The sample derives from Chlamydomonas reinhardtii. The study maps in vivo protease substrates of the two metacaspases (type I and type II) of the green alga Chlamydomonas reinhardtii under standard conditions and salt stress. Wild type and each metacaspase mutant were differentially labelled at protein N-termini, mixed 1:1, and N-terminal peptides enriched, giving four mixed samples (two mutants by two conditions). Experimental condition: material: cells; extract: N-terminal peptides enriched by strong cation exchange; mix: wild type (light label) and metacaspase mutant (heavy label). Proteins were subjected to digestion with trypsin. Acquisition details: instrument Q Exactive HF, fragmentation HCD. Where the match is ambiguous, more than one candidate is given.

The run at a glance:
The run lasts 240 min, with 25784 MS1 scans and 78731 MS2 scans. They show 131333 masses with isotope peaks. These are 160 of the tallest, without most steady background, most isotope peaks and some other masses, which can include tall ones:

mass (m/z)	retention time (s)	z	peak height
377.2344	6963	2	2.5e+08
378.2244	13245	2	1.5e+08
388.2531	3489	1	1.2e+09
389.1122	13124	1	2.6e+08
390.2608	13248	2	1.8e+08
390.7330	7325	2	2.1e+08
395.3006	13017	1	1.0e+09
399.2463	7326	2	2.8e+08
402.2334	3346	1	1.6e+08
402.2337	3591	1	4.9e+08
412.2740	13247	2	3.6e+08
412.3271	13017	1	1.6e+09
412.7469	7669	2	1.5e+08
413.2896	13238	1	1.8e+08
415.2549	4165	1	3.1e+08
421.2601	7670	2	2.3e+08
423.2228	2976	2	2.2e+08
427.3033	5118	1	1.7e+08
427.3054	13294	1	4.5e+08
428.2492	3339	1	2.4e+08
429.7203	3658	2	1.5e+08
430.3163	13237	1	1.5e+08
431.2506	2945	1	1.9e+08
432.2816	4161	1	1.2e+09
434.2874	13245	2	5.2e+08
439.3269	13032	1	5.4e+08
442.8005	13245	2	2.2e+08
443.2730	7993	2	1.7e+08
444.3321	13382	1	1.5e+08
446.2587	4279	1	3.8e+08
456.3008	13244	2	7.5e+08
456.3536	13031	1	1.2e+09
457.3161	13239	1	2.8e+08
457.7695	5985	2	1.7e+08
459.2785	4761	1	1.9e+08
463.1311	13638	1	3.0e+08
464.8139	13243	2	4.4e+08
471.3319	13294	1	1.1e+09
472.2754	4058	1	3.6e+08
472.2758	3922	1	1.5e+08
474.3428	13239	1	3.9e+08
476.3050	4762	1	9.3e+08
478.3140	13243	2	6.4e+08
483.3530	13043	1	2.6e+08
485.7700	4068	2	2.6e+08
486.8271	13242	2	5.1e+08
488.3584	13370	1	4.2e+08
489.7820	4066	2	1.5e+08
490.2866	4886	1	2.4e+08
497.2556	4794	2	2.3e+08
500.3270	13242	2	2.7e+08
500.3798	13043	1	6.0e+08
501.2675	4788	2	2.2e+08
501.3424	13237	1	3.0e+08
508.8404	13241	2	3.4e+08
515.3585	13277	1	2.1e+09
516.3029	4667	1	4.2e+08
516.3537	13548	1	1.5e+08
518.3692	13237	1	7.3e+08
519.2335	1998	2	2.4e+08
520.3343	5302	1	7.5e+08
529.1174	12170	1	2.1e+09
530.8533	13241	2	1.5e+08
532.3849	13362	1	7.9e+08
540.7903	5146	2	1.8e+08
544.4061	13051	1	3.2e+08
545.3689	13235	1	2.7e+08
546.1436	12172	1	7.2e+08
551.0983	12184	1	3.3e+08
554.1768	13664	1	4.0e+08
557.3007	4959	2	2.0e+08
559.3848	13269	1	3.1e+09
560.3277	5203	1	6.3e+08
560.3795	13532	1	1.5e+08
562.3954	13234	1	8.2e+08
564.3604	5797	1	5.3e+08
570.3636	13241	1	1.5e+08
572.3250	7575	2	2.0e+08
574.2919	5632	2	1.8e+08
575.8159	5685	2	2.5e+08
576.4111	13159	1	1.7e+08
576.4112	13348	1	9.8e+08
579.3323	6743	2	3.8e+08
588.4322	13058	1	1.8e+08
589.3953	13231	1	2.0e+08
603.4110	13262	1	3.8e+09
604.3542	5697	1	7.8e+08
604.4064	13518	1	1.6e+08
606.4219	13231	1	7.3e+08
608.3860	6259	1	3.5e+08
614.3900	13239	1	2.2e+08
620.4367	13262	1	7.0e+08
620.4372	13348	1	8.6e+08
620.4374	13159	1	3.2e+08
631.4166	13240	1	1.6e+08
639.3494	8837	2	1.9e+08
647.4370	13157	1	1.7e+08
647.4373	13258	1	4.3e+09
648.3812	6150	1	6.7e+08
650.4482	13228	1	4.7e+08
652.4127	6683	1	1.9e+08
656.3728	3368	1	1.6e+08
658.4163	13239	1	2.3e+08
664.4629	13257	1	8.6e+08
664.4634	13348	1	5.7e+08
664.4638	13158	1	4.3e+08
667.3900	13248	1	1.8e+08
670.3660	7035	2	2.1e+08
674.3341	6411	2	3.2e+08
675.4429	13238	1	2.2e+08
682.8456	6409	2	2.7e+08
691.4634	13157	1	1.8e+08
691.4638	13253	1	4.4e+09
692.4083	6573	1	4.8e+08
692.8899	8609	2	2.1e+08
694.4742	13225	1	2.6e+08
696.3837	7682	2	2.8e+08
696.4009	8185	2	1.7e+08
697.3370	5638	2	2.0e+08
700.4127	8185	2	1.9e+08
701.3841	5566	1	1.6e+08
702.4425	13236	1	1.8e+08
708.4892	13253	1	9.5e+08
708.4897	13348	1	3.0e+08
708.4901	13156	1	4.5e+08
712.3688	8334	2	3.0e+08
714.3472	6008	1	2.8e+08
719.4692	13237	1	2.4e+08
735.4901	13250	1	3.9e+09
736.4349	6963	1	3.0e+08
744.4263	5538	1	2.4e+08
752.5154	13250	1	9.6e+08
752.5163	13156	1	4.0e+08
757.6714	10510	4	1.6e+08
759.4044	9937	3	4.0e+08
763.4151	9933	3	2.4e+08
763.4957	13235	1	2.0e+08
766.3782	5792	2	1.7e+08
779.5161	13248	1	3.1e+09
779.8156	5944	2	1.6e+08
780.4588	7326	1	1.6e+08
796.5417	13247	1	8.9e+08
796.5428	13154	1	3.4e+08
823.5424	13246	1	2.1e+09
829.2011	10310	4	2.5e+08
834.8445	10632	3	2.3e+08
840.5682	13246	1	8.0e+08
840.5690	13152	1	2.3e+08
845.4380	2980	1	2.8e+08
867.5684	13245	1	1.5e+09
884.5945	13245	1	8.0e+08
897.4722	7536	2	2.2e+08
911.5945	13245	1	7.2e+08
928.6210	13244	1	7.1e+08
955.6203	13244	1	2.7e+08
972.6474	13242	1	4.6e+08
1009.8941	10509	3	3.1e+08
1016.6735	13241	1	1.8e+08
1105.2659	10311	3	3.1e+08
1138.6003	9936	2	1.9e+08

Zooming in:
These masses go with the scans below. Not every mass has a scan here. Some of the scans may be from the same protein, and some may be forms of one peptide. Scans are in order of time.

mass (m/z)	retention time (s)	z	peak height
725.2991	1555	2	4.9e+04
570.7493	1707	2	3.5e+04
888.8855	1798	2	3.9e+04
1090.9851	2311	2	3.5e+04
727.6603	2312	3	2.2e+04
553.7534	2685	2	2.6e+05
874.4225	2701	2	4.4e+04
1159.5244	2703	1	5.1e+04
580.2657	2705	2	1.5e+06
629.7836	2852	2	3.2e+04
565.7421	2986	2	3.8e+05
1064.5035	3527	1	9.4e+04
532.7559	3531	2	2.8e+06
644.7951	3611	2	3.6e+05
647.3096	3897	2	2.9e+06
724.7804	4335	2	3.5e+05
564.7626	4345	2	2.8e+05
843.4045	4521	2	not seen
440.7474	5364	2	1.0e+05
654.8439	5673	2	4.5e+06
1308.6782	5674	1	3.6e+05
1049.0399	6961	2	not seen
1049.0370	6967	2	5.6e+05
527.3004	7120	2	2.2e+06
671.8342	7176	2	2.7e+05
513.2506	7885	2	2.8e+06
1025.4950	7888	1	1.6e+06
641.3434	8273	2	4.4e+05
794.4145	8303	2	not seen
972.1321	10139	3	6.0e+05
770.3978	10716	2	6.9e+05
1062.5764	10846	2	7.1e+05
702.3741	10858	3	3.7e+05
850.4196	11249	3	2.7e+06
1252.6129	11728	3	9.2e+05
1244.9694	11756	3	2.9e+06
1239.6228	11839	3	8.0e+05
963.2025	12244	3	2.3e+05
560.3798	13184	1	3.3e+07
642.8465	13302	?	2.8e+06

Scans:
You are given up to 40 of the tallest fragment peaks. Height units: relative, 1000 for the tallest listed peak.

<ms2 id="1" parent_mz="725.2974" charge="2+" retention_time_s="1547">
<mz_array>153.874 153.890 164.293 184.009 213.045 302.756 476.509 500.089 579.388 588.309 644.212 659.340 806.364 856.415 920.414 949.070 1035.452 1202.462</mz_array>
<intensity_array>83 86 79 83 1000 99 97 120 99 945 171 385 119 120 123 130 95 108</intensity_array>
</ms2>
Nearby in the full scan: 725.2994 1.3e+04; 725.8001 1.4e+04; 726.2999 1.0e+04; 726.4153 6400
Sequence: (pyro)-QESSDGGM(ox)APSGTAR (fairly high)
Peaks accounted for:
- 588.309: y6
- 644.212: b7
- 659.340: y7
- 806.364: y8
- 920.414: y10
- 1035.452: y11

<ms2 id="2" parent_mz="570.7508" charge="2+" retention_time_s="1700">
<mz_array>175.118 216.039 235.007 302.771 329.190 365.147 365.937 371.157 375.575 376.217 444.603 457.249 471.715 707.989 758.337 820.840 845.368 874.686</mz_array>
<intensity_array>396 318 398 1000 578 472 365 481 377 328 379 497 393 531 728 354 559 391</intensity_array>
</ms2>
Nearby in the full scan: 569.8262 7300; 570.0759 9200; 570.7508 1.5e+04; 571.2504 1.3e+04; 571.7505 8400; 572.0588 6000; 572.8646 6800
Sequence: (pyro)-QSPSADDQPGR (high)
Peaks accounted for:
- 175.118: y1
- 329.190: y3
- 365.147: b4-H2O
- 371.157: y7-NH3++
- 457.249: y4
- 471.715: y9++
- 758.337: y7
- 845.368: y8

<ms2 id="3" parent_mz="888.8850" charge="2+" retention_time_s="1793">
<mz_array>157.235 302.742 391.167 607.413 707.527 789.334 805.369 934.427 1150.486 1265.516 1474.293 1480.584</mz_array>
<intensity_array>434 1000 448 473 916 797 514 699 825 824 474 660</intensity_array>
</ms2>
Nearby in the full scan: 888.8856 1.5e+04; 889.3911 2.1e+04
Sequence: GAAPSQDSEESGAAADSAR (fairly high)
Peaks accounted for:
- 789.334: y16++
- 805.369: y9
- 934.427: y10
- 1150.486: y12
- 1265.516: y13
- 1480.584: y15

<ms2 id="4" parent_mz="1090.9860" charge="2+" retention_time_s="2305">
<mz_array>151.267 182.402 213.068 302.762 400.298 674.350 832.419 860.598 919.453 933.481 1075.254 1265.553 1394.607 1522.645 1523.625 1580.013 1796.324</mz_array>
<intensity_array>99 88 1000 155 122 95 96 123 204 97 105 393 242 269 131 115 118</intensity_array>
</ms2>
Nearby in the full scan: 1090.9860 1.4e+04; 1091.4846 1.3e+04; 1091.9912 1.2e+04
Sequence: VTASGNEGAESSGDSGTGGGGGTLR (fairly high)
Peaks accounted for:
- 674.350: y8
- 832.419: y10
- 919.453: y11
- 1265.553: y15
- 1394.607: y16
- 1522.645: y18

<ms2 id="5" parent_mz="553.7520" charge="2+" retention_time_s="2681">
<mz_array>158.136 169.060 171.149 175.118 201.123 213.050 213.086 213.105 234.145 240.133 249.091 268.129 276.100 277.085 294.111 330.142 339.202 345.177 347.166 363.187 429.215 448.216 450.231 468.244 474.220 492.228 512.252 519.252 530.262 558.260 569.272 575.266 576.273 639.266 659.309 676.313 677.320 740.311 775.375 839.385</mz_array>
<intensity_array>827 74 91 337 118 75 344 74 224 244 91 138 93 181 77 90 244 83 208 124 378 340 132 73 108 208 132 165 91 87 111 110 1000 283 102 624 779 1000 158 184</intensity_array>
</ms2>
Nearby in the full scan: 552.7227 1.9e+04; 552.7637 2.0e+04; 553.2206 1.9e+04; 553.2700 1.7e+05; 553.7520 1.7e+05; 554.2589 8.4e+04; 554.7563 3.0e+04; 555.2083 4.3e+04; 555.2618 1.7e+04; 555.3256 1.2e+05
Sequence: (pyro)-QGVVTM(ox)EESK (high)
Peaks accounted for:
- 169.060: b2
- 234.145: y2
- 240.133: a3
- 268.129: b3
- 345.177: y3-H2O
- 363.187: y3
- 450.231: b5-H2O
- 468.244: b5
- 474.220: y4-H2O
- 492.228: y4
- 575.266: y5-CH4SO
- 639.266: y5
- 676.313: y6-CH4SO
- 740.311: y6
- 839.385: y7

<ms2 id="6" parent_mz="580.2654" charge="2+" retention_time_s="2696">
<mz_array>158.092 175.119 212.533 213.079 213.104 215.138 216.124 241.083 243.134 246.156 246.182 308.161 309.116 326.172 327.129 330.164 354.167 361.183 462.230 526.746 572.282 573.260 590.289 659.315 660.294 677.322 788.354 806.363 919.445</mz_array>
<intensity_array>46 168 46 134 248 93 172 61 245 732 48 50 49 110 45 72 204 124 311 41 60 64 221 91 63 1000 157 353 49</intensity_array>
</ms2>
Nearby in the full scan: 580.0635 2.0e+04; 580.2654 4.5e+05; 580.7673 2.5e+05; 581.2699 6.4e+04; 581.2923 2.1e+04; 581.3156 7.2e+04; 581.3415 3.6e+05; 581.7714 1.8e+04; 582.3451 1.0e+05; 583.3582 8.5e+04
Sequence: (pyro)-QELESQTDAR (high)
Peaks accounted for:
- 158.092: y1-NH3
- 175.119: y1
- 215.138: EL-CO internal
- 241.083: b2
- 243.134: EL internal
- 246.156: y2
- 326.172: a3
- 330.164: LES internal
- 354.167: b3
- 361.183: y3
- 462.230: y4
- 572.282: y5-H2O
- 573.260: y5-NH3
- 590.289: y5
- 659.315: y6-H2O
- 660.294: y6-NH3
- 677.322: y6
- 788.354: y7-H2O
- 806.363: y7
- 919.445: y8

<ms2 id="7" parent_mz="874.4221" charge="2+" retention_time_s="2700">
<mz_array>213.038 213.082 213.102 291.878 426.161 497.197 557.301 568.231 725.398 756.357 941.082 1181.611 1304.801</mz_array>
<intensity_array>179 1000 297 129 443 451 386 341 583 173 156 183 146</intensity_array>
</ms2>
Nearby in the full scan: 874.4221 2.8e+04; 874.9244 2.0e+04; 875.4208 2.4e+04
Sequence: (pyro)-QGAADAAAQQQPAPAAGNK (fairly high)
Peaks accounted for:
- 426.161: b5
- 497.197: b6
- 557.301: y6
- 568.231: b7
- 725.398: y8

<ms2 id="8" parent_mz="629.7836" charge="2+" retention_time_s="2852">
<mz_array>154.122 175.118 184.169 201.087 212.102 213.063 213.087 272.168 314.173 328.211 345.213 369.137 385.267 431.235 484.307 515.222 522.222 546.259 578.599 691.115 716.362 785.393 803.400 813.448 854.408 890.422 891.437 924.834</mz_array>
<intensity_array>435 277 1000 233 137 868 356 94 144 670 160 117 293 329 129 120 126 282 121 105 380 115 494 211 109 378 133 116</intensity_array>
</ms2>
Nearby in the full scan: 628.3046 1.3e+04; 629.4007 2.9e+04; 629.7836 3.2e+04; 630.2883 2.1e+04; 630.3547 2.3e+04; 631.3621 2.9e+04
Sequence: (pyro)-QGAESSGLDAGGAR (fairly high)
Peaks accounted for:
- 175.118: y1
- 212.102: a3
- 369.137: b4
- 431.235: y5
- 546.259: y6
- 716.362: y8
- 785.393: y9-H2O
- 803.400: y9
- 890.422: y10

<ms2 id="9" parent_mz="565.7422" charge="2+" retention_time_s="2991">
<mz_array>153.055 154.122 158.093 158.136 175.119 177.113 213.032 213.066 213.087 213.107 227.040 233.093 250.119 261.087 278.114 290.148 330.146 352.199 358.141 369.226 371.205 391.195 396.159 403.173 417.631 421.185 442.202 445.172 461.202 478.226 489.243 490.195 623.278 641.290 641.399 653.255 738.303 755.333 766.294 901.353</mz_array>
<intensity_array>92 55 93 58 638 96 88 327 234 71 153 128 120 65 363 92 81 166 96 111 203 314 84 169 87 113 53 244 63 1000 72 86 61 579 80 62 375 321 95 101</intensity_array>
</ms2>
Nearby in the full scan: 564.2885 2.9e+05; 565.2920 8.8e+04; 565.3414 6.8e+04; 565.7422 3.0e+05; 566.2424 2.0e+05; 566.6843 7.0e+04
Sequence: (pyro)-QTYNYSTDR (high)
Peaks accounted for:
- 158.093: y1-NH3
- 175.119: y1
- 213.087: b2
- 250.119: YN-CO internal
- 278.114: YN internal
- 290.148: y2
- 358.141: b3-H2O
- 391.195: y3
- 461.202: y4-NH3
- 478.226: y4
- 490.195: b4
- 623.278: y5-H2O
- 641.290: y5
- 653.255: b5
- 738.303: y6-NH3
- 755.333: y6

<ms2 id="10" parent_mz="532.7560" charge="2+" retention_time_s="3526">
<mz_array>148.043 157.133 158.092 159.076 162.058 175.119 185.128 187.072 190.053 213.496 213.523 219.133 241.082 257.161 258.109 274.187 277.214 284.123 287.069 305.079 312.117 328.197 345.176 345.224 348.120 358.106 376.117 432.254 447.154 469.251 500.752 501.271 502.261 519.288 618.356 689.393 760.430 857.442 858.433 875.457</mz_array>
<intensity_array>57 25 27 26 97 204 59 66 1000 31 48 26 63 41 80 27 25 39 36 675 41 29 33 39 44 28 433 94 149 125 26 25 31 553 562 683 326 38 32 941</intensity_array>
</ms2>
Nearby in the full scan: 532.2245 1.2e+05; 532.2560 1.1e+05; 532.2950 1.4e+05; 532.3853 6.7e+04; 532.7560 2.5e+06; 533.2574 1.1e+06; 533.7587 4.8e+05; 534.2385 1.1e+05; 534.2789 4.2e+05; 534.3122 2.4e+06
Sequence: (ac)-M(ox)DAAVSSAVR (high)
Peaks accounted for:
- 158.092: y1-NH3
- 159.076: SA internal
- 162.058: a1
- 175.119: y1
- 187.072: DA internal
- 190.053: b1
- 241.082: b2-CH4SO
- 257.161: y2-NH3
- 258.109: DAA internal
- 274.187: y2
- 287.069: b2-H2O
- 305.079: b2
- 312.117: b3-CH4SO
- 328.197: y3-NH3
- 345.176: AVSS internal
- 345.224: y3
- 348.120: a3
- 358.106: b3-H2O
- 376.117: b3
- 432.254: y4
- 447.154: b4
- 502.261: y5-NH3
- 519.288: y5
- 618.356: y6
- 689.393: y7
- 760.430: y8
- 857.442: y9-H2O
- 858.433: y9-NH3
- 875.457: y9

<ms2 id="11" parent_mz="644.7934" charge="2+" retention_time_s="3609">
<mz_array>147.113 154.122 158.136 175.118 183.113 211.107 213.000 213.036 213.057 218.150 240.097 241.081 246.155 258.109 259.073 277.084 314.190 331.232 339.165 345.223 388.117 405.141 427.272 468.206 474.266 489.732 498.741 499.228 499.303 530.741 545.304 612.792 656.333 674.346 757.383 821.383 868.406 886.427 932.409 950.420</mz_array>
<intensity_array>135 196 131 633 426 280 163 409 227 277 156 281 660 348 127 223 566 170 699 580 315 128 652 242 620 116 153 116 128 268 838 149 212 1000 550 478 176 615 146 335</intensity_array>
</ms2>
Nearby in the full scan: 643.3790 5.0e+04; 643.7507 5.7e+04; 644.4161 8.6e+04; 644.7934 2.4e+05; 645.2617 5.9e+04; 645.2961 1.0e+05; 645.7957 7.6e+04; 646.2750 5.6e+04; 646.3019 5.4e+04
Sequence: (pyro)-QVQEM(ox)EAEVAR (high)
Peaks accounted for:
- 175.118: y1
- 183.113: a2
- 211.107: b2
- 240.097: QE-H2O internal
- 246.155: y2
- 258.109: QE internal
- 259.073: EM(ox)-H2O internal
- 277.084: EM(ox) internal
- 339.165: b3
- 345.223: y3
- 405.141: QEM(ox) internal
- 468.206: b4
- 474.266: y4
- 530.741: y9-H2O++
- 545.304: y5
- 612.792: p-CH4SO++
- 656.333: y6-H2O
- 674.346: y6
- 757.383: y7-CH4SO
- 821.383: y7
- 886.427: y8-CH4SO
- 932.409: y8-H2O
- 950.420: y8

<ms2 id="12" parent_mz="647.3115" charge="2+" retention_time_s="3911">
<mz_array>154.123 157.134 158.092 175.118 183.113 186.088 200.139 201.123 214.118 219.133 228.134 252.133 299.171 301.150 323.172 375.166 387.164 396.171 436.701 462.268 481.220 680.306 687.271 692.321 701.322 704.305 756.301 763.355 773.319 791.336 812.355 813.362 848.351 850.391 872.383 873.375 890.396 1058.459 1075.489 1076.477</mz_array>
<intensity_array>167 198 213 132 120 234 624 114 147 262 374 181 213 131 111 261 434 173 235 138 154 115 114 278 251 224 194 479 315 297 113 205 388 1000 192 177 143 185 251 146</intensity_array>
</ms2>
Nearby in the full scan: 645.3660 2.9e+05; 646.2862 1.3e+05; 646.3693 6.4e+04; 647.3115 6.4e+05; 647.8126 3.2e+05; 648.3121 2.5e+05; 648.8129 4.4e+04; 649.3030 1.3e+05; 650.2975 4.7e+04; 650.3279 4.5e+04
Sequence: NLM(ox)SNQSVNAIS (high)
Peaks accounted for:
- 200.139: a2
- 201.123: y2-H2O
- 219.133: y2
- 228.134: b2
- 299.171: NAI internal
- 301.150: SVN internal
- 375.166: b3
- 687.271: b6-NH3
- 704.305: b6
- 773.319: b7-H2O
- 791.336: b7
- 872.383: b8-H2O
- 873.375: b8-NH3
- 890.396: b8
- 1058.459: b10-NH3
- 1075.489: b10

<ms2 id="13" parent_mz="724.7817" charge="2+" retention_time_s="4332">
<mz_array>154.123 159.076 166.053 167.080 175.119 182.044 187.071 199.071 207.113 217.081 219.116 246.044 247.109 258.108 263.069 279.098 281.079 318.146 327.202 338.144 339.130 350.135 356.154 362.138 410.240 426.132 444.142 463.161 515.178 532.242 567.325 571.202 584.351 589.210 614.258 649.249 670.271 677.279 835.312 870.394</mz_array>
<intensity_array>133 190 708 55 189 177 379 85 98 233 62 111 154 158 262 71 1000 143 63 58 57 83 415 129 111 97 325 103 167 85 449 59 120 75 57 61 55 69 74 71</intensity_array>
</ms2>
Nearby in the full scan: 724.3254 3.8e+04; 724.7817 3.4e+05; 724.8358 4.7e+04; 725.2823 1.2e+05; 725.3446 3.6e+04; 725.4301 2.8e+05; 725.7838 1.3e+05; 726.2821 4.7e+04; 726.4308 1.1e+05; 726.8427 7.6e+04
Sequence: GEASEDVM(ox)VAYDM(ox) (high)
Peaks accounted for:
- 159.076: a2
- 166.053: y1
- 187.071: b2
- 217.081: y2-CH4SO
- 219.116: VM(ox)-CO internal
- 247.109: VM(ox) internal
- 258.108: b3
- 263.069: y2-H2O
- 279.098: YD internal
- 281.079: y2
- 318.146: M(ox)VA internal
- 350.135: AYD internal
- 362.138: DVM(ox) internal
- 426.132: y3-H2O
- 444.142: y3
- 515.178: y4
- 571.202: b6-H2O
- 589.210: b6
- 670.271: b7-H2O
- 835.312: b8

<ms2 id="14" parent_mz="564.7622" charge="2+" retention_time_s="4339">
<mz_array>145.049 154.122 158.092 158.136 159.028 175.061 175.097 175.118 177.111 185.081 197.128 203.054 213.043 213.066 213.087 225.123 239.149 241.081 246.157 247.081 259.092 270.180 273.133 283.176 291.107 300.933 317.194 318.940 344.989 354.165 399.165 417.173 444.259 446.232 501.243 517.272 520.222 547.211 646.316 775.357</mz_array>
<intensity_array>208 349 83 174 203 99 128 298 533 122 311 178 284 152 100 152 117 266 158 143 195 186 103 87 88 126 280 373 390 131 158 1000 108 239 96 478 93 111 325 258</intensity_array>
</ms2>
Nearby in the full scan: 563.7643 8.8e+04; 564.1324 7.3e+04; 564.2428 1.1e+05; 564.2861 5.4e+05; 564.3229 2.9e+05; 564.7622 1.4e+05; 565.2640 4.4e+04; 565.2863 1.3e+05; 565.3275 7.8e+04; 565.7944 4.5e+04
Sequence: (pyro)-QLEEEAEAAR (high)
Peaks accounted for:
- 158.092: y1-NH3
- 175.118: y1
- 197.128: a2
- 225.123: b2
- 246.157: y2
- 317.194: y3
- 354.165: b3
- 446.232: y4
- 517.272: y5
- 646.316: y6
- 775.357: y7

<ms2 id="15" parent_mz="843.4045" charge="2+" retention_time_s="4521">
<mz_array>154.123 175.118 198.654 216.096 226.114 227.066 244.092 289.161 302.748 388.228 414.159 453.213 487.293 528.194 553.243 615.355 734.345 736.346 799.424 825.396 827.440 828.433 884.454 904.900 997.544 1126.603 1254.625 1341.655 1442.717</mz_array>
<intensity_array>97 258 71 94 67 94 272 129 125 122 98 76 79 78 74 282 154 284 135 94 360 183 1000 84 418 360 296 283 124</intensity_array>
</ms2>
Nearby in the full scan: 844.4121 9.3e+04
Sequence: DQTSGAELGPDQVVNR (high)
Peaks accounted for:
- 175.118: y1
- 216.096: a2
- 227.066: b2-NH3
- 244.092: b2
- 289.161: y2
- 388.228: y3
- 414.159: b4-H2O
- 487.293: y4
- 615.355: y5
- 827.440: y7
- 884.454: y8
- 997.544: y9
- 1254.625: y12
- 1341.655: y13
- 1442.717: y14

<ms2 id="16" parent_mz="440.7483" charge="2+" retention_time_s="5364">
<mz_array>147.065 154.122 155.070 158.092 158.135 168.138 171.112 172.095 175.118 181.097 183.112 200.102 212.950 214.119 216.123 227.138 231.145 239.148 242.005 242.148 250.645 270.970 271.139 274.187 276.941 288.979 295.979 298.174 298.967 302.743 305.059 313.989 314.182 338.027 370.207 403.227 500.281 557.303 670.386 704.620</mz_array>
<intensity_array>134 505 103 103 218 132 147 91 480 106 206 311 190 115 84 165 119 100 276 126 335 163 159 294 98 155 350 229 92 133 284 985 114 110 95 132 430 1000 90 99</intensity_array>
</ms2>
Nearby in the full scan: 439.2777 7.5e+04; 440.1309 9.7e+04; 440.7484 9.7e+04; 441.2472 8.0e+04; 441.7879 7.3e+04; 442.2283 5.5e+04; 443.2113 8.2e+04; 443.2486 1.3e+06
Sequence: (pyro)-QVLGPEVR (high)
Peaks accounted for:
- 158.092: y1-NH3
- 175.118: y1
- 183.112: a2
- 250.645: y4++
- 274.187: y2
- 403.227: y3
- 500.281: y4
- 557.303: y5
- 670.386: y6

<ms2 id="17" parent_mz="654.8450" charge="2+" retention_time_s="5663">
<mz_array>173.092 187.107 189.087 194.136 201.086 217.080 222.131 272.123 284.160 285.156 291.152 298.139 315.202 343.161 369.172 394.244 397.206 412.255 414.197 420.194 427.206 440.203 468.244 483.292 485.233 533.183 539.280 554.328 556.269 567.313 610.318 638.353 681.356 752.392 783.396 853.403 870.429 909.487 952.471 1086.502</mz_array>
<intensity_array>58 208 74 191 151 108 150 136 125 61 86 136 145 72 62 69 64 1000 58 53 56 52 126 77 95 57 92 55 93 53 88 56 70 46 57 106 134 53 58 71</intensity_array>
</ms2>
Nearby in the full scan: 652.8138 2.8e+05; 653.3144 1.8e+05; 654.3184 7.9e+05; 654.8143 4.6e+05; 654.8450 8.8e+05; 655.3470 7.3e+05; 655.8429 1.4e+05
Sequence: AEAAAAAPEAVAVAP (high)
Peaks accounted for:
- 173.092: a2
- 187.107: y2
- 201.086: b2
- 272.123: b3
- 285.156: AAAA internal
- 298.139: APE internal
- 343.161: b4
- 397.206: PEAV internal
- 414.197: b5
- 468.244: PEAVA internal
- 485.233: b6
- 556.269: b7
- 567.313: PEAVAV internal
- 638.353: y7-H2O
- 853.403: b10
- 952.471: b11

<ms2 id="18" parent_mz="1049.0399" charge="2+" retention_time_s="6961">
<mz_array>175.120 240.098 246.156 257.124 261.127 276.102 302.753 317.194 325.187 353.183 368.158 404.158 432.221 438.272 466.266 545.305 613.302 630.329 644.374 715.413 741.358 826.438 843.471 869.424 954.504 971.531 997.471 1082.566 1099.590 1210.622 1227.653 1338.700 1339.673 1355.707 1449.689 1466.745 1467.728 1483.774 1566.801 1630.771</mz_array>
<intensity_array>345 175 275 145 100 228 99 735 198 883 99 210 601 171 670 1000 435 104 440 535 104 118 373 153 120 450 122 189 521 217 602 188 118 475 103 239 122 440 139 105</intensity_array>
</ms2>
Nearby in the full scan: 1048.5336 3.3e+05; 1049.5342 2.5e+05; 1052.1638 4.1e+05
Sequence: QQLLMQQQQQQAVLDAAR (high)
Peaks accounted for:
- 175.120: y1
- 240.098: b2-NH3
- 246.156: y2
- 257.124: b2
- 317.194: y3
- 353.183: b3-NH3
- 432.221: y4
- 466.266: b4-NH3
- 545.305: y5
- 644.374: y6
- 715.413: y7
- 826.438: y8-NH3
- 843.471: y8
- 954.504: y9-NH3
- 971.531: y9
- 1082.566: y10-NH3
- 1099.590: y10
- 1210.622: y11-NH3
- 1227.653: y11
- 1355.707: y12
- 1466.745: y13-NH3
- 1483.774: y13

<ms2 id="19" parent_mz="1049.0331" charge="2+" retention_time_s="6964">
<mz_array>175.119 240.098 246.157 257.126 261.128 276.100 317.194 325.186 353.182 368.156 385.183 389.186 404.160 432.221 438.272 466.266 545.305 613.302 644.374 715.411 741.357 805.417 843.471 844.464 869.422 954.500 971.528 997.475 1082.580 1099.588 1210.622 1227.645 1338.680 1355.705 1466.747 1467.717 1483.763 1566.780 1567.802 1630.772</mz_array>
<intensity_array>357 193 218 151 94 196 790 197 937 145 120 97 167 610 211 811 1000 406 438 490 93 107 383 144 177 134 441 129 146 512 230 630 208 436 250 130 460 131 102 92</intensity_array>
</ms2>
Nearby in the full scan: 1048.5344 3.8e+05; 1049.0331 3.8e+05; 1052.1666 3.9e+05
Same precursor as scan 18 and at about the same time. Shared peaks include scan 18's y6, y7, y8, y9, y10, y11, y12 and y13.
Sequence: QQLLMQQQQQQAVLDAAR (fairly high)
Peaks accounted for:
- 175.119: y1
- 240.098: b2-NH3
- 246.157: y2
- 257.126: b2
- 317.194: y3
- 353.182: b3-NH3
- 385.183: QQQ internal
- 432.221: y4
- 466.266: b4-NH3
- 545.305: y5
- 644.374: y6
- 715.411: y7
- 843.471: y8
- 954.500: y9-NH3
- 971.528: y9
- 1099.588: y10
- 1210.622: y11-NH3
- 1227.645: y11
- 1338.680: y12-NH3
- 1355.705: y12
- 1466.747: y13-NH3
- 1483.763: y13

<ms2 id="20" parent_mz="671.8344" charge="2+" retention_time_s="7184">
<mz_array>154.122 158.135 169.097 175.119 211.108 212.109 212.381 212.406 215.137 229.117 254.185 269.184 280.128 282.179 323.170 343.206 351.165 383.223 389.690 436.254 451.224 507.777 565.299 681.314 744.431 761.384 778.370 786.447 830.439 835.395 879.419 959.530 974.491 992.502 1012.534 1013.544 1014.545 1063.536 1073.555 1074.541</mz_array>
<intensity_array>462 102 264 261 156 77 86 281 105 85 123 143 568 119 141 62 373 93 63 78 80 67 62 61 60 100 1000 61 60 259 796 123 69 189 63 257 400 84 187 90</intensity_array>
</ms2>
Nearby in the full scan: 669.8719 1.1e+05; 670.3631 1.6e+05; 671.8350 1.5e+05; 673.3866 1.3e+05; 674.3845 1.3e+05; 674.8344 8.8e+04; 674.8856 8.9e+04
Sequence: (pyro)-QAPAITPTEFER (high)
Peaks accounted for:
- 169.097: AP internal
- 175.119: y1
- 215.137: IT internal
- 280.128: b3
- 282.179: PAI internal
- 323.170: a4
- 351.165: b4
- 389.690: y6++
- 451.224: y3
- 565.299: b6
- 681.314: y5
- 778.370: y6
- 879.419: y7
- 974.491: y8-H2O
- 992.502: y8
- 1063.536: y9

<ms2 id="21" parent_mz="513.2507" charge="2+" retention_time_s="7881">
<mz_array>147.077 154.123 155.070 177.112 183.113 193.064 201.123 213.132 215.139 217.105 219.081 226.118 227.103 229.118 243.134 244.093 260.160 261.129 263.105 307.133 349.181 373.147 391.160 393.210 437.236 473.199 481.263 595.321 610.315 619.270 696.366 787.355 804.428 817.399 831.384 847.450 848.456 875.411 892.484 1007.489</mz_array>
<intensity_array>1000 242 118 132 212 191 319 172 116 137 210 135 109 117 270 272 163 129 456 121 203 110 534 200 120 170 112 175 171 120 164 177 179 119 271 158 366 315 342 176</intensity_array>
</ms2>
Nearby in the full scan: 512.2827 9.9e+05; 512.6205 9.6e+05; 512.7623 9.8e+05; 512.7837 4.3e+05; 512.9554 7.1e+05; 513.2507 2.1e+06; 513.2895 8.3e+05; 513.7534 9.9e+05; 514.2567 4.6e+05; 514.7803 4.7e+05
Sequence: EVFDQFIQ (fairly high)
Peaks accounted for:
- 147.077: y1
- 201.123: a2
- 229.118: b2
- 243.134: y2-NH3
- 260.160: y2
- 391.160: FDQ internal
- 473.199: b4-H2O
- 619.270: b5

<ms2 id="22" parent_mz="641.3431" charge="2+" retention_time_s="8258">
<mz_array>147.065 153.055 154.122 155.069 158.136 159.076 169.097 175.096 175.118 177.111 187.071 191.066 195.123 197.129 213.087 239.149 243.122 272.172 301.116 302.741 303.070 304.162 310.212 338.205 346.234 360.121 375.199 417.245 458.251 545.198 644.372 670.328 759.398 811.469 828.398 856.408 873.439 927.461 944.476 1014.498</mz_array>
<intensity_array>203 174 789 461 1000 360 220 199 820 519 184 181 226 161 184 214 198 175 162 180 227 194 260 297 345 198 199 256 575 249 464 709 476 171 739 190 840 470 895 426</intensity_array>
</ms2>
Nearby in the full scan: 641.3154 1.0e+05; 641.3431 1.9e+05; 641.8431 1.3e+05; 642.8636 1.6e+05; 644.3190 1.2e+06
Sequence: (pyro)-QLIANDNLLER (high)
Peaks accounted for:
- 175.118: y1
- 197.129: a2
- 301.116: AND internal
- 304.162: y2
- 310.212: a3
- 338.205: b3
- 417.245: y3
- 644.372: y5
- 759.398: y6
- 856.408: y7-NH3
- 873.439: y7
- 944.476: y8

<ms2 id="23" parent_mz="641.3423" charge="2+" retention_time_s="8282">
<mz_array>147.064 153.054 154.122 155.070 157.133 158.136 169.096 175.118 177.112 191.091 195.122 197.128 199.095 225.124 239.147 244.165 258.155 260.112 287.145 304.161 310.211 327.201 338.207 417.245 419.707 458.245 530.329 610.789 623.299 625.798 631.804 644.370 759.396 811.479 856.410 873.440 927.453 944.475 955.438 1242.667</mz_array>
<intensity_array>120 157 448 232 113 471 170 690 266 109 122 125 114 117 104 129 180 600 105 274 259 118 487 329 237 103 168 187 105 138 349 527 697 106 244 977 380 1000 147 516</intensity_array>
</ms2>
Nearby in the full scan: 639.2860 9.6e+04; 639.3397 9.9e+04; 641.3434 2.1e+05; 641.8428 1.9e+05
The same precursor as scan 22 and at about the same time. The peaks in common include scan 22's b3, y1, y2, y3, y5, y6, y7 and y8.
Sequence: (pyro)-QLIANDNLLER (high)
Peaks accounted for:
- 175.118: y1
- 197.128: a2
- 225.124: b2
- 304.161: y2
- 310.211: a3
- 338.207: b3
- 417.245: y3
- 530.329: y4
- 644.370: y5
- 759.396: y6
- 856.410: y7-NH3
- 873.440: y7
- 927.453: y8-NH3
- 944.475: y8

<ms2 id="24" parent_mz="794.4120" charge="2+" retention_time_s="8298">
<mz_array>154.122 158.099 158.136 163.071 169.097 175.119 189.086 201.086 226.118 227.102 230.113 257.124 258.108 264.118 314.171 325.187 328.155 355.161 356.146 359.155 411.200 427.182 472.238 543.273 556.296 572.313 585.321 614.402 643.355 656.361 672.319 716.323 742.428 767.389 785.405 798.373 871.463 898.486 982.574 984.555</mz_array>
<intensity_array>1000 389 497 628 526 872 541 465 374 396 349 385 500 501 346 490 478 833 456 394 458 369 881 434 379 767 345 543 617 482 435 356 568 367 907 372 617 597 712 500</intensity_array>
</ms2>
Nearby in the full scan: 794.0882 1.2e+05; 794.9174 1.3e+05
Sequence: ITQELAEIVGGAAATSG (fairly high)
Peaks accounted for:
- 163.071: y2
- 257.124: GGAA internal
- 264.118: y3
- 314.171: ELA internal
- 325.187: b3-H2O
- 359.155: TQE internal
- 472.238: b4
- 585.321: b5
- 656.361: b6
- 767.389: b7-H2O
- 785.405: b7
- 898.486: b8

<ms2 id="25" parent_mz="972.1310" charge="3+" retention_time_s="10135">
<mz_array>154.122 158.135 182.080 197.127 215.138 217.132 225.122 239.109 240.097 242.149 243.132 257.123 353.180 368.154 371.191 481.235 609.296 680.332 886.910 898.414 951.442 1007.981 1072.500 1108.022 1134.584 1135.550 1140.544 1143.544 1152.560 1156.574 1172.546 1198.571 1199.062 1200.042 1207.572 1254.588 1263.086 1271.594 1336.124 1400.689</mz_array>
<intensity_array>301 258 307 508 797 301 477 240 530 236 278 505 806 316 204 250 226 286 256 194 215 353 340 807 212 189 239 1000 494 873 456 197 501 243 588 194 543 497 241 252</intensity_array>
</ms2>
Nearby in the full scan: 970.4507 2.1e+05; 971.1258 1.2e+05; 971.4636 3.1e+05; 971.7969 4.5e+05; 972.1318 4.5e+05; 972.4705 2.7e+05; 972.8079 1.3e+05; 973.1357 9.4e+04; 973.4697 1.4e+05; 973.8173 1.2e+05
Sequence: GGQYGPGAGGAPGAFRPGAPGGPPQGSYGSGAR with an M+1 precursor (very low)
Peaks accounted for:
- 257.123: AGGA internal
- 481.235: y10-H2O++
- 1007.981: b24-NH3++
- 1140.544: y26-NH3++
- 1143.544: b27-H2O++
- 1152.560: b27++
- 1172.546: y13-H2O
- 1254.588: y29++
- 1336.124: y30++

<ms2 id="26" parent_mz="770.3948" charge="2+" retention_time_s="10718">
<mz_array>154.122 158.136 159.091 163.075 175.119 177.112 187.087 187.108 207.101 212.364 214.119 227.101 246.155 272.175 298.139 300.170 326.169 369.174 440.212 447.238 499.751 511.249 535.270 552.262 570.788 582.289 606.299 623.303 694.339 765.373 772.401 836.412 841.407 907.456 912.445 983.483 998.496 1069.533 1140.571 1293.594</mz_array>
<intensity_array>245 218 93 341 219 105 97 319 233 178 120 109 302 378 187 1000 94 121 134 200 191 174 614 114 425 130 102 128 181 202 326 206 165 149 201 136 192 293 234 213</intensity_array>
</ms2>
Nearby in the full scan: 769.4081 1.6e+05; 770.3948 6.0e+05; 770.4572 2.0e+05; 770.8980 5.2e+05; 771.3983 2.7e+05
Sequence: IWFPDLPEAAAAAAP (high)
Peaks accounted for:
- 159.091: imm. W
- 187.108: y2
- 214.119: AAA internal
- 272.175: a2
- 298.139: PEA internal
- 300.170: b2
- 326.169: PDL internal
- 369.174: PEAA internal
- 440.212: PEAAA internal
- 447.238: b3
- 511.249: PEAAAA internal
- 552.262: PDLPE internal
- 623.303: PDLPEA internal
- 772.401: b6
- 998.496: b8
- 1069.533: b9
- 1140.571: b10

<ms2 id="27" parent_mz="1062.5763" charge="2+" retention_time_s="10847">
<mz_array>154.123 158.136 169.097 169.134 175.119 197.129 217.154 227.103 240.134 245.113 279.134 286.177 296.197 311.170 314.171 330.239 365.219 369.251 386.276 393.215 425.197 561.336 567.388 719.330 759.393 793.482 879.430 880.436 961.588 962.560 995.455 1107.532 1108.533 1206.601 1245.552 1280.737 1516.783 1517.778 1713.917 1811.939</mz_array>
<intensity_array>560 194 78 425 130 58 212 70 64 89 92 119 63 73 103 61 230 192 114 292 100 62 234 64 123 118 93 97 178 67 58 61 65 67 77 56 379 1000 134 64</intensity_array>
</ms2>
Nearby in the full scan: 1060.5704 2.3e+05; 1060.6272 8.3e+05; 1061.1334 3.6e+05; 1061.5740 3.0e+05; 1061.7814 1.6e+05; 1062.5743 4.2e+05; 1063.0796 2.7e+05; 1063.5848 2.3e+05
Sequence: QPALPVPGGVVLDATAAGDAFR with an M+2 precursor (low)
Peaks accounted for:
- 175.119: y1
- 393.215: b4-NH3
- 879.430: y9
- 880.436: y9 isotope
- 1107.532: y11
- 1108.533: y11 isotope
- 1206.601: y12
- 1516.783: y16
- 1517.778: y16 isotope

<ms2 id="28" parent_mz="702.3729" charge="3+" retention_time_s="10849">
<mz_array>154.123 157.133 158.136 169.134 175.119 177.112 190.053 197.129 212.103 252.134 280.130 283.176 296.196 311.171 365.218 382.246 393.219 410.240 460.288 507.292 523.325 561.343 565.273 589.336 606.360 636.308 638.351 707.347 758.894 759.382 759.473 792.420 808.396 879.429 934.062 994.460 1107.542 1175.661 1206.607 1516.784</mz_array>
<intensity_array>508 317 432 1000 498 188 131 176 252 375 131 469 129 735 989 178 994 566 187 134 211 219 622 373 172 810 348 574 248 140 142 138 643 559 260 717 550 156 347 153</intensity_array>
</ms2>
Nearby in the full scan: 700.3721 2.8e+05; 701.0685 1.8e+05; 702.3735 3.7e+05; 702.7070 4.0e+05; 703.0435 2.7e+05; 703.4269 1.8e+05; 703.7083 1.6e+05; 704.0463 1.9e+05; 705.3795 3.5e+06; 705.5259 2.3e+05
Sequence: (pyro)-QPALPVPGGVVLDATAAGDAFR (high)
Peaks accounted for:
- 169.134: PV-CO internal
- 175.119: y1
- 197.129: PV internal
- 212.103: PGG internal
- 252.134: a3
- 280.130: b3
- 311.171: VPGG internal
- 410.240: PGGVV internal
- 507.292: PVPGGV internal
- 523.325: PGGVVL internal
- 561.343: a6
- 565.273: y5
- 589.336: b6
- 636.308: y6
- 707.347: y7
- 758.894: y16++
- 808.396: y8
- 879.429: y9
- 994.460: y10
- 1107.542: y11
- 1206.607: y12
- 1516.784: y16

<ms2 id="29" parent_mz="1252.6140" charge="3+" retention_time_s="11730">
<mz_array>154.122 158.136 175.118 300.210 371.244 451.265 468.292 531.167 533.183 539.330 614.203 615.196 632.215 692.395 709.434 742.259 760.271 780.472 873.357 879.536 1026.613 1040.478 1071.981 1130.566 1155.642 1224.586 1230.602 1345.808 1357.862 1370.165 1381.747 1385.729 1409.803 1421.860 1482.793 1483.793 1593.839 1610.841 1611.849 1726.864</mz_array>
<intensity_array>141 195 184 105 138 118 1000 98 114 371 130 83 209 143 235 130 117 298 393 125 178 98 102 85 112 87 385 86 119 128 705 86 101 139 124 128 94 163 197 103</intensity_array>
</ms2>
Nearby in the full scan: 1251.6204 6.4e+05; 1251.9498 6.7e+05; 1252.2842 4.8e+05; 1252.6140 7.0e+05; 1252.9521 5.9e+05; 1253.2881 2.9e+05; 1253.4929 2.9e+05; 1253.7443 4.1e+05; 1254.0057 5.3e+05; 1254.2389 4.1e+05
Sequence: (ac)-MSGDNDTQLIQAKMATLGLDQTPEEFVAGLAPPVR (fairly high)
Peaks accounted for:
- 175.118: y1
- 451.265: y4-NH3
- 468.292: y4
- 539.330: y5
- 709.434: y7
- 780.472: y8
- 879.536: y9
- 1026.613: y10
- 1155.642: y11
- 1381.747: y13
- 1482.793: y14
- 1483.793: y14 isotope
- 1593.839: y15-NH3
- 1610.841: y15
- 1611.849: y15 isotope

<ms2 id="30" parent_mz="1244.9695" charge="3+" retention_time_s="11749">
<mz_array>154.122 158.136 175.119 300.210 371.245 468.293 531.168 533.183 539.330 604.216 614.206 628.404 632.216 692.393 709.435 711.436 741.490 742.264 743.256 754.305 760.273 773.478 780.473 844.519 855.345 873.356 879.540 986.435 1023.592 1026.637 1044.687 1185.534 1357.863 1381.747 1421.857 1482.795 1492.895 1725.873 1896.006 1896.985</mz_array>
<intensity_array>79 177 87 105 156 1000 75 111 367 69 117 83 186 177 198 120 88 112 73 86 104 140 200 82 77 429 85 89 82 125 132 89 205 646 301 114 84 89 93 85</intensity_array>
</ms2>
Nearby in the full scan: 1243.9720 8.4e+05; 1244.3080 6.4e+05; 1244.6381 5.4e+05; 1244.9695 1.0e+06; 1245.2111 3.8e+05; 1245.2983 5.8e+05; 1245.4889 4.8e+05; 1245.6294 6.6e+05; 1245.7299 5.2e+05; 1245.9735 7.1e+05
Sequence: MSGDNDTQLIQAKM(ox)ATLGLDQTPEEFVAGLAPPVR with an M+3 precursor (low); or M(ox)SGDNDTQLIQAKMATLGLDQTPEEFVAGLAPPVR with an M+3 precursor (very low); or MSGDN(deam)DTQLIQAKM(ox)ATLGLDQTPEEFVAGLAPPVR with an M+2 precursor (very low)
Peaks accounted for, taking the likeliest candidate:
- 175.119: y1
- 468.293: y4
- 539.330: y5
- 709.435: y7
- 780.473: y8
- 879.540: y9
- 1381.747: y13
- 1482.795: y14
- 1725.873: y16

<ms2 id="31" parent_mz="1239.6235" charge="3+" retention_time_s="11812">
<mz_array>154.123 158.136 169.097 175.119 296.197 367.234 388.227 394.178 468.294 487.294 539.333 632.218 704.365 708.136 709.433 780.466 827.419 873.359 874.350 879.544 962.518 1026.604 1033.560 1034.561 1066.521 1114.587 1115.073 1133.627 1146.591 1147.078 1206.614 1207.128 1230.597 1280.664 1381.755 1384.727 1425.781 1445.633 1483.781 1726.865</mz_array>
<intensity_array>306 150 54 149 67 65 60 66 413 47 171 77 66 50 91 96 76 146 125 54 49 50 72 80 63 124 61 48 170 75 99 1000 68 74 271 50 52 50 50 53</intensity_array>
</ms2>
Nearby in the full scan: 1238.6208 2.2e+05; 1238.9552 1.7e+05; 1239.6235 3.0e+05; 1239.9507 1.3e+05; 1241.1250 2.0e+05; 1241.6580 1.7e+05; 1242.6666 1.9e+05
Sequence: MSGDNDTQLIQAKMATLGLDQTPEEFVAGLAPPVR with an M+3 precursor (very low); or MSGDNDTQLIQAKMATLGLDQ(deam)TPEEFVAGLAPPVR with an M+2 precursor (very low); or MSGDN(deam)DTQLIQAKMATLGLDQTPEEFVAGLAPPVR with an M+2 precursor (very low)
Peaks accounted for, taking the likeliest candidate:
- 175.119: y1
- 468.294: y4
- 539.333: y5
- 709.433: y7
- 780.466: y8
- 879.544: y9
- 1026.604: y10
- 1381.755: y13

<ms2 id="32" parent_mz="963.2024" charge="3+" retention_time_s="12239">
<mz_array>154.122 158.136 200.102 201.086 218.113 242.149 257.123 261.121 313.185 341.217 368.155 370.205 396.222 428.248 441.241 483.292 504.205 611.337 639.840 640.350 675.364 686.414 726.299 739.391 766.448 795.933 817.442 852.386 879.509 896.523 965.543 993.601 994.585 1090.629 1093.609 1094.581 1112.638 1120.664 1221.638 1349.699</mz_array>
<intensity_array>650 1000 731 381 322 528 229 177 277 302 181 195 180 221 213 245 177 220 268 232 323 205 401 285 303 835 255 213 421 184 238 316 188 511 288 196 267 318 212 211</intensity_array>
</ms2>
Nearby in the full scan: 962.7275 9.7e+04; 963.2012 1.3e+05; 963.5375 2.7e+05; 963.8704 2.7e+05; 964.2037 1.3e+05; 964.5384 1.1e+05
Sequence: VLQSPLGAQAGAGAGAQLLAAVATAGLAQLQA (fairly high)
Peaks accounted for:
- 200.102: y2-H2O
- 201.086: y2-NH3
- 218.113: y2
- 313.185: y3-H2O
- 341.217: b3
- 428.248: b4
- 441.241: y4-H2O
- 766.448: b8
- 965.543: b10
- 1093.609: b12
- 1221.638: b14
- 1349.699: b16

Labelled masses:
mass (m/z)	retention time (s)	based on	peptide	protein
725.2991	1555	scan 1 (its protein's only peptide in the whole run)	(pyro)-QESSDGGM(ox)APSGTAR	TOG domain-containing protein (A0A2K3DVM6) (rests on one peptide)
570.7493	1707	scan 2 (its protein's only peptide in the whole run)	(pyro)-QSPSADDQPGR	Uncharacterized protein (A0A2K3E093) (rests on one peptide)
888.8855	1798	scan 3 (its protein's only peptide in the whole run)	GAAPSQDSEESGAAADSAR	Uncharacterized protein (A0A2K3DA87) (rests on one peptide)
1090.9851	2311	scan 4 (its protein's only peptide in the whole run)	VTASGNEGAESSGDSGTGGGGGTLR	FLS1 (rests on one peptide)
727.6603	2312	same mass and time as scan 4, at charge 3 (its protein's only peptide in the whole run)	VTASGNEGAESSGDSGTGGGGGTLR	FLS1 (rests on one peptide)
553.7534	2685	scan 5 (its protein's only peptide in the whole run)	(pyro)-QGVVTM(ox)EESK	Uncharacterized protein (A8ITH8) (rests on one peptide)
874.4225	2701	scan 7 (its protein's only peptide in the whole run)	(pyro)-QGAADAAAQQQPAPAAGNK	C2H2-type domain-containing protein (A0A2K3D3Q9) (rests on one peptide)
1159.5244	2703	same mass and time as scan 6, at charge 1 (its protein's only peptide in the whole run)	(pyro)-QELESQTDAR	Proline dehydrogenase (A0A2K3E796) (rests on one peptide)
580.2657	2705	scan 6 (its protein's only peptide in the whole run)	(pyro)-QELESQTDAR	Proline dehydrogenase (A0A2K3E796) (rests on one peptide)
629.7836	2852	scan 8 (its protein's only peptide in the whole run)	(pyro)-QGAESSGLDAGGAR	Tbc2 translation factor, chloroplastic (A0A2K3D2Z7) (rests on one peptide)
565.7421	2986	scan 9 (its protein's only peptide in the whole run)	(pyro)-QTYNYSTDR	Protein kinase domain-containing protein (A0A2K3D2I5) (rests on one peptide)
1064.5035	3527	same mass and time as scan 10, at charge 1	(ac)-M(ox)DAAVSSAVR	Uncharacterized protein (A8IHS0)
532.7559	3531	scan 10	(ac)-M(ox)DAAVSSAVR	Uncharacterized protein (A8IHS0)
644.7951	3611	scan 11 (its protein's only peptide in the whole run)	(pyro)-QVQEM(ox)EAEVAR	DNA repair protein RAD50 (A0A2K3DYE8) (rests on one peptide)
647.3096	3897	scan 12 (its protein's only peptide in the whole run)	NLM(ox)SNQSVNAIS	chlN (rests on one peptide)
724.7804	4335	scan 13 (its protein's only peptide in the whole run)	GEASEDVM(ox)VAYDM(ox)	Importin N-terminal domain-containing protein (A0A2K3D8U6) (rests on one peptide)
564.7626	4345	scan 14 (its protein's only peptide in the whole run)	(pyro)-QLEEEAEAAR	Fe2OG dioxygenase domain-containing protein (A0A2K3DFQ9) (rests on one peptide)
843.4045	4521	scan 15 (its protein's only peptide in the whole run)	DQTSGAELGPDQVVNR	Peptidase S9 prolyl oligopeptidase catalytic domain-containing protein (A0A2K3D9C0) (rests on one peptide)
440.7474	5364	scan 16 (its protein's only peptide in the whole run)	(pyro)-QVLGPEVR	Arp2/3 complex 34 kDa subunit (A0A2K3CS71) (rests on one peptide)
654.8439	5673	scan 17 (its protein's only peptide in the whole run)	AEAAAAAPEAVAVAP	LTO1 (rests on one peptide)
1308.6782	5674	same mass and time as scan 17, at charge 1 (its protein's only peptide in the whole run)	AEAAAAAPEAVAVAP	LTO1 (rests on one peptide)
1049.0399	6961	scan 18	QQLLMQQQQQQAVLDAAR	Homeobox domain-containing protein (A0A2K3DXB3)
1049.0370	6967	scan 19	QQLLMQQQQQQAVLDAAR	Homeobox domain-containing protein (A0A2K3DXB3)
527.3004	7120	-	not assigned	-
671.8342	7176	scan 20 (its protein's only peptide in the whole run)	(pyro)-QAPAITPTEFER	PHD-type domain-containing protein (A0A2K3E637) (rests on one peptide)
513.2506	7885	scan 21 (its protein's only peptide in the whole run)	EVFDQFIQ	Threonine dehydratase (A0A2K3DZY2) (rests on one peptide)
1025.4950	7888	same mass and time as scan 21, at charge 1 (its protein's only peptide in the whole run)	EVFDQFIQ	Threonine dehydratase (A0A2K3DZY2) (rests on one peptide)
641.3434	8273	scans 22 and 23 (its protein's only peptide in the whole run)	(pyro)-QLIANDNLLER	Disease resistance R13L4/SHOC-2-like LRR domain-containing protein (A0A2K3DUZ3) (rests on one peptide)
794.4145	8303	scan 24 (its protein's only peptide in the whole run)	ITQELAEIVGGAAATSG	ATPC (rests on one peptide)
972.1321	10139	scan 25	GGQYGPGAGGAPGAFRPGAPGGPPQGSYGSGAR with an M+1 precursor (only a guess)	-
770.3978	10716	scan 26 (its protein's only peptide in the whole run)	IWFPDLPEAAAAAAP	Serine-threonine kinase receptor-associated protein (A8INH7) (rests on one peptide)
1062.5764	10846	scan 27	QPALPVPGGVVLDATAAGDAFR with an M+2 precursor (uncertain)	Ribokinase (A0A2K3D4U7), if the peptide is right
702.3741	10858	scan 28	(pyro)-QPALPVPGGVVLDATAAGDAFR	Ribokinase (A0A2K3D4U7)
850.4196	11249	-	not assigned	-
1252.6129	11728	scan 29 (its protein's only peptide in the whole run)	(ac)-MSGDNDTQLIQAKMATLGLDQTPEEFVAGLAPPVR	Uncharacterized protein (A8J513) (rests on one peptide)
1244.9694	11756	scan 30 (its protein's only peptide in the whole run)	MSGDNDTQLIQAKM(ox)ATLGLDQTPEEFVAGLAPPVR with an M+3 precursor (modification uncertain)	Uncharacterized protein (A8J513) (rests on one peptide)
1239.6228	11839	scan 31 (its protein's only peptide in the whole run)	MSGDNDTQLIQAKMATLGLDQTPEEFVAGLAPPVR with an M+3 precursor (only a guess)	Uncharacterized protein (A8J513), if the peptide is right (rests on one peptide)
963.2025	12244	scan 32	VLQSPLGAQAGAGAGAQLLAAVATAGLAQLQA	Uncharacterized protein (A8IHS0)
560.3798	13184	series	likely an ethoxylated polymer, one of a series 44.026 Da apart in neutral mass	-
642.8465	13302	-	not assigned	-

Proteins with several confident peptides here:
- Scans 10 and 32: 2 peptides of Uncharacterized protein (CHLRE_07g326100v5, A8IHS0). These scans cover residues 1-10 and 408-439 of its 439 residues.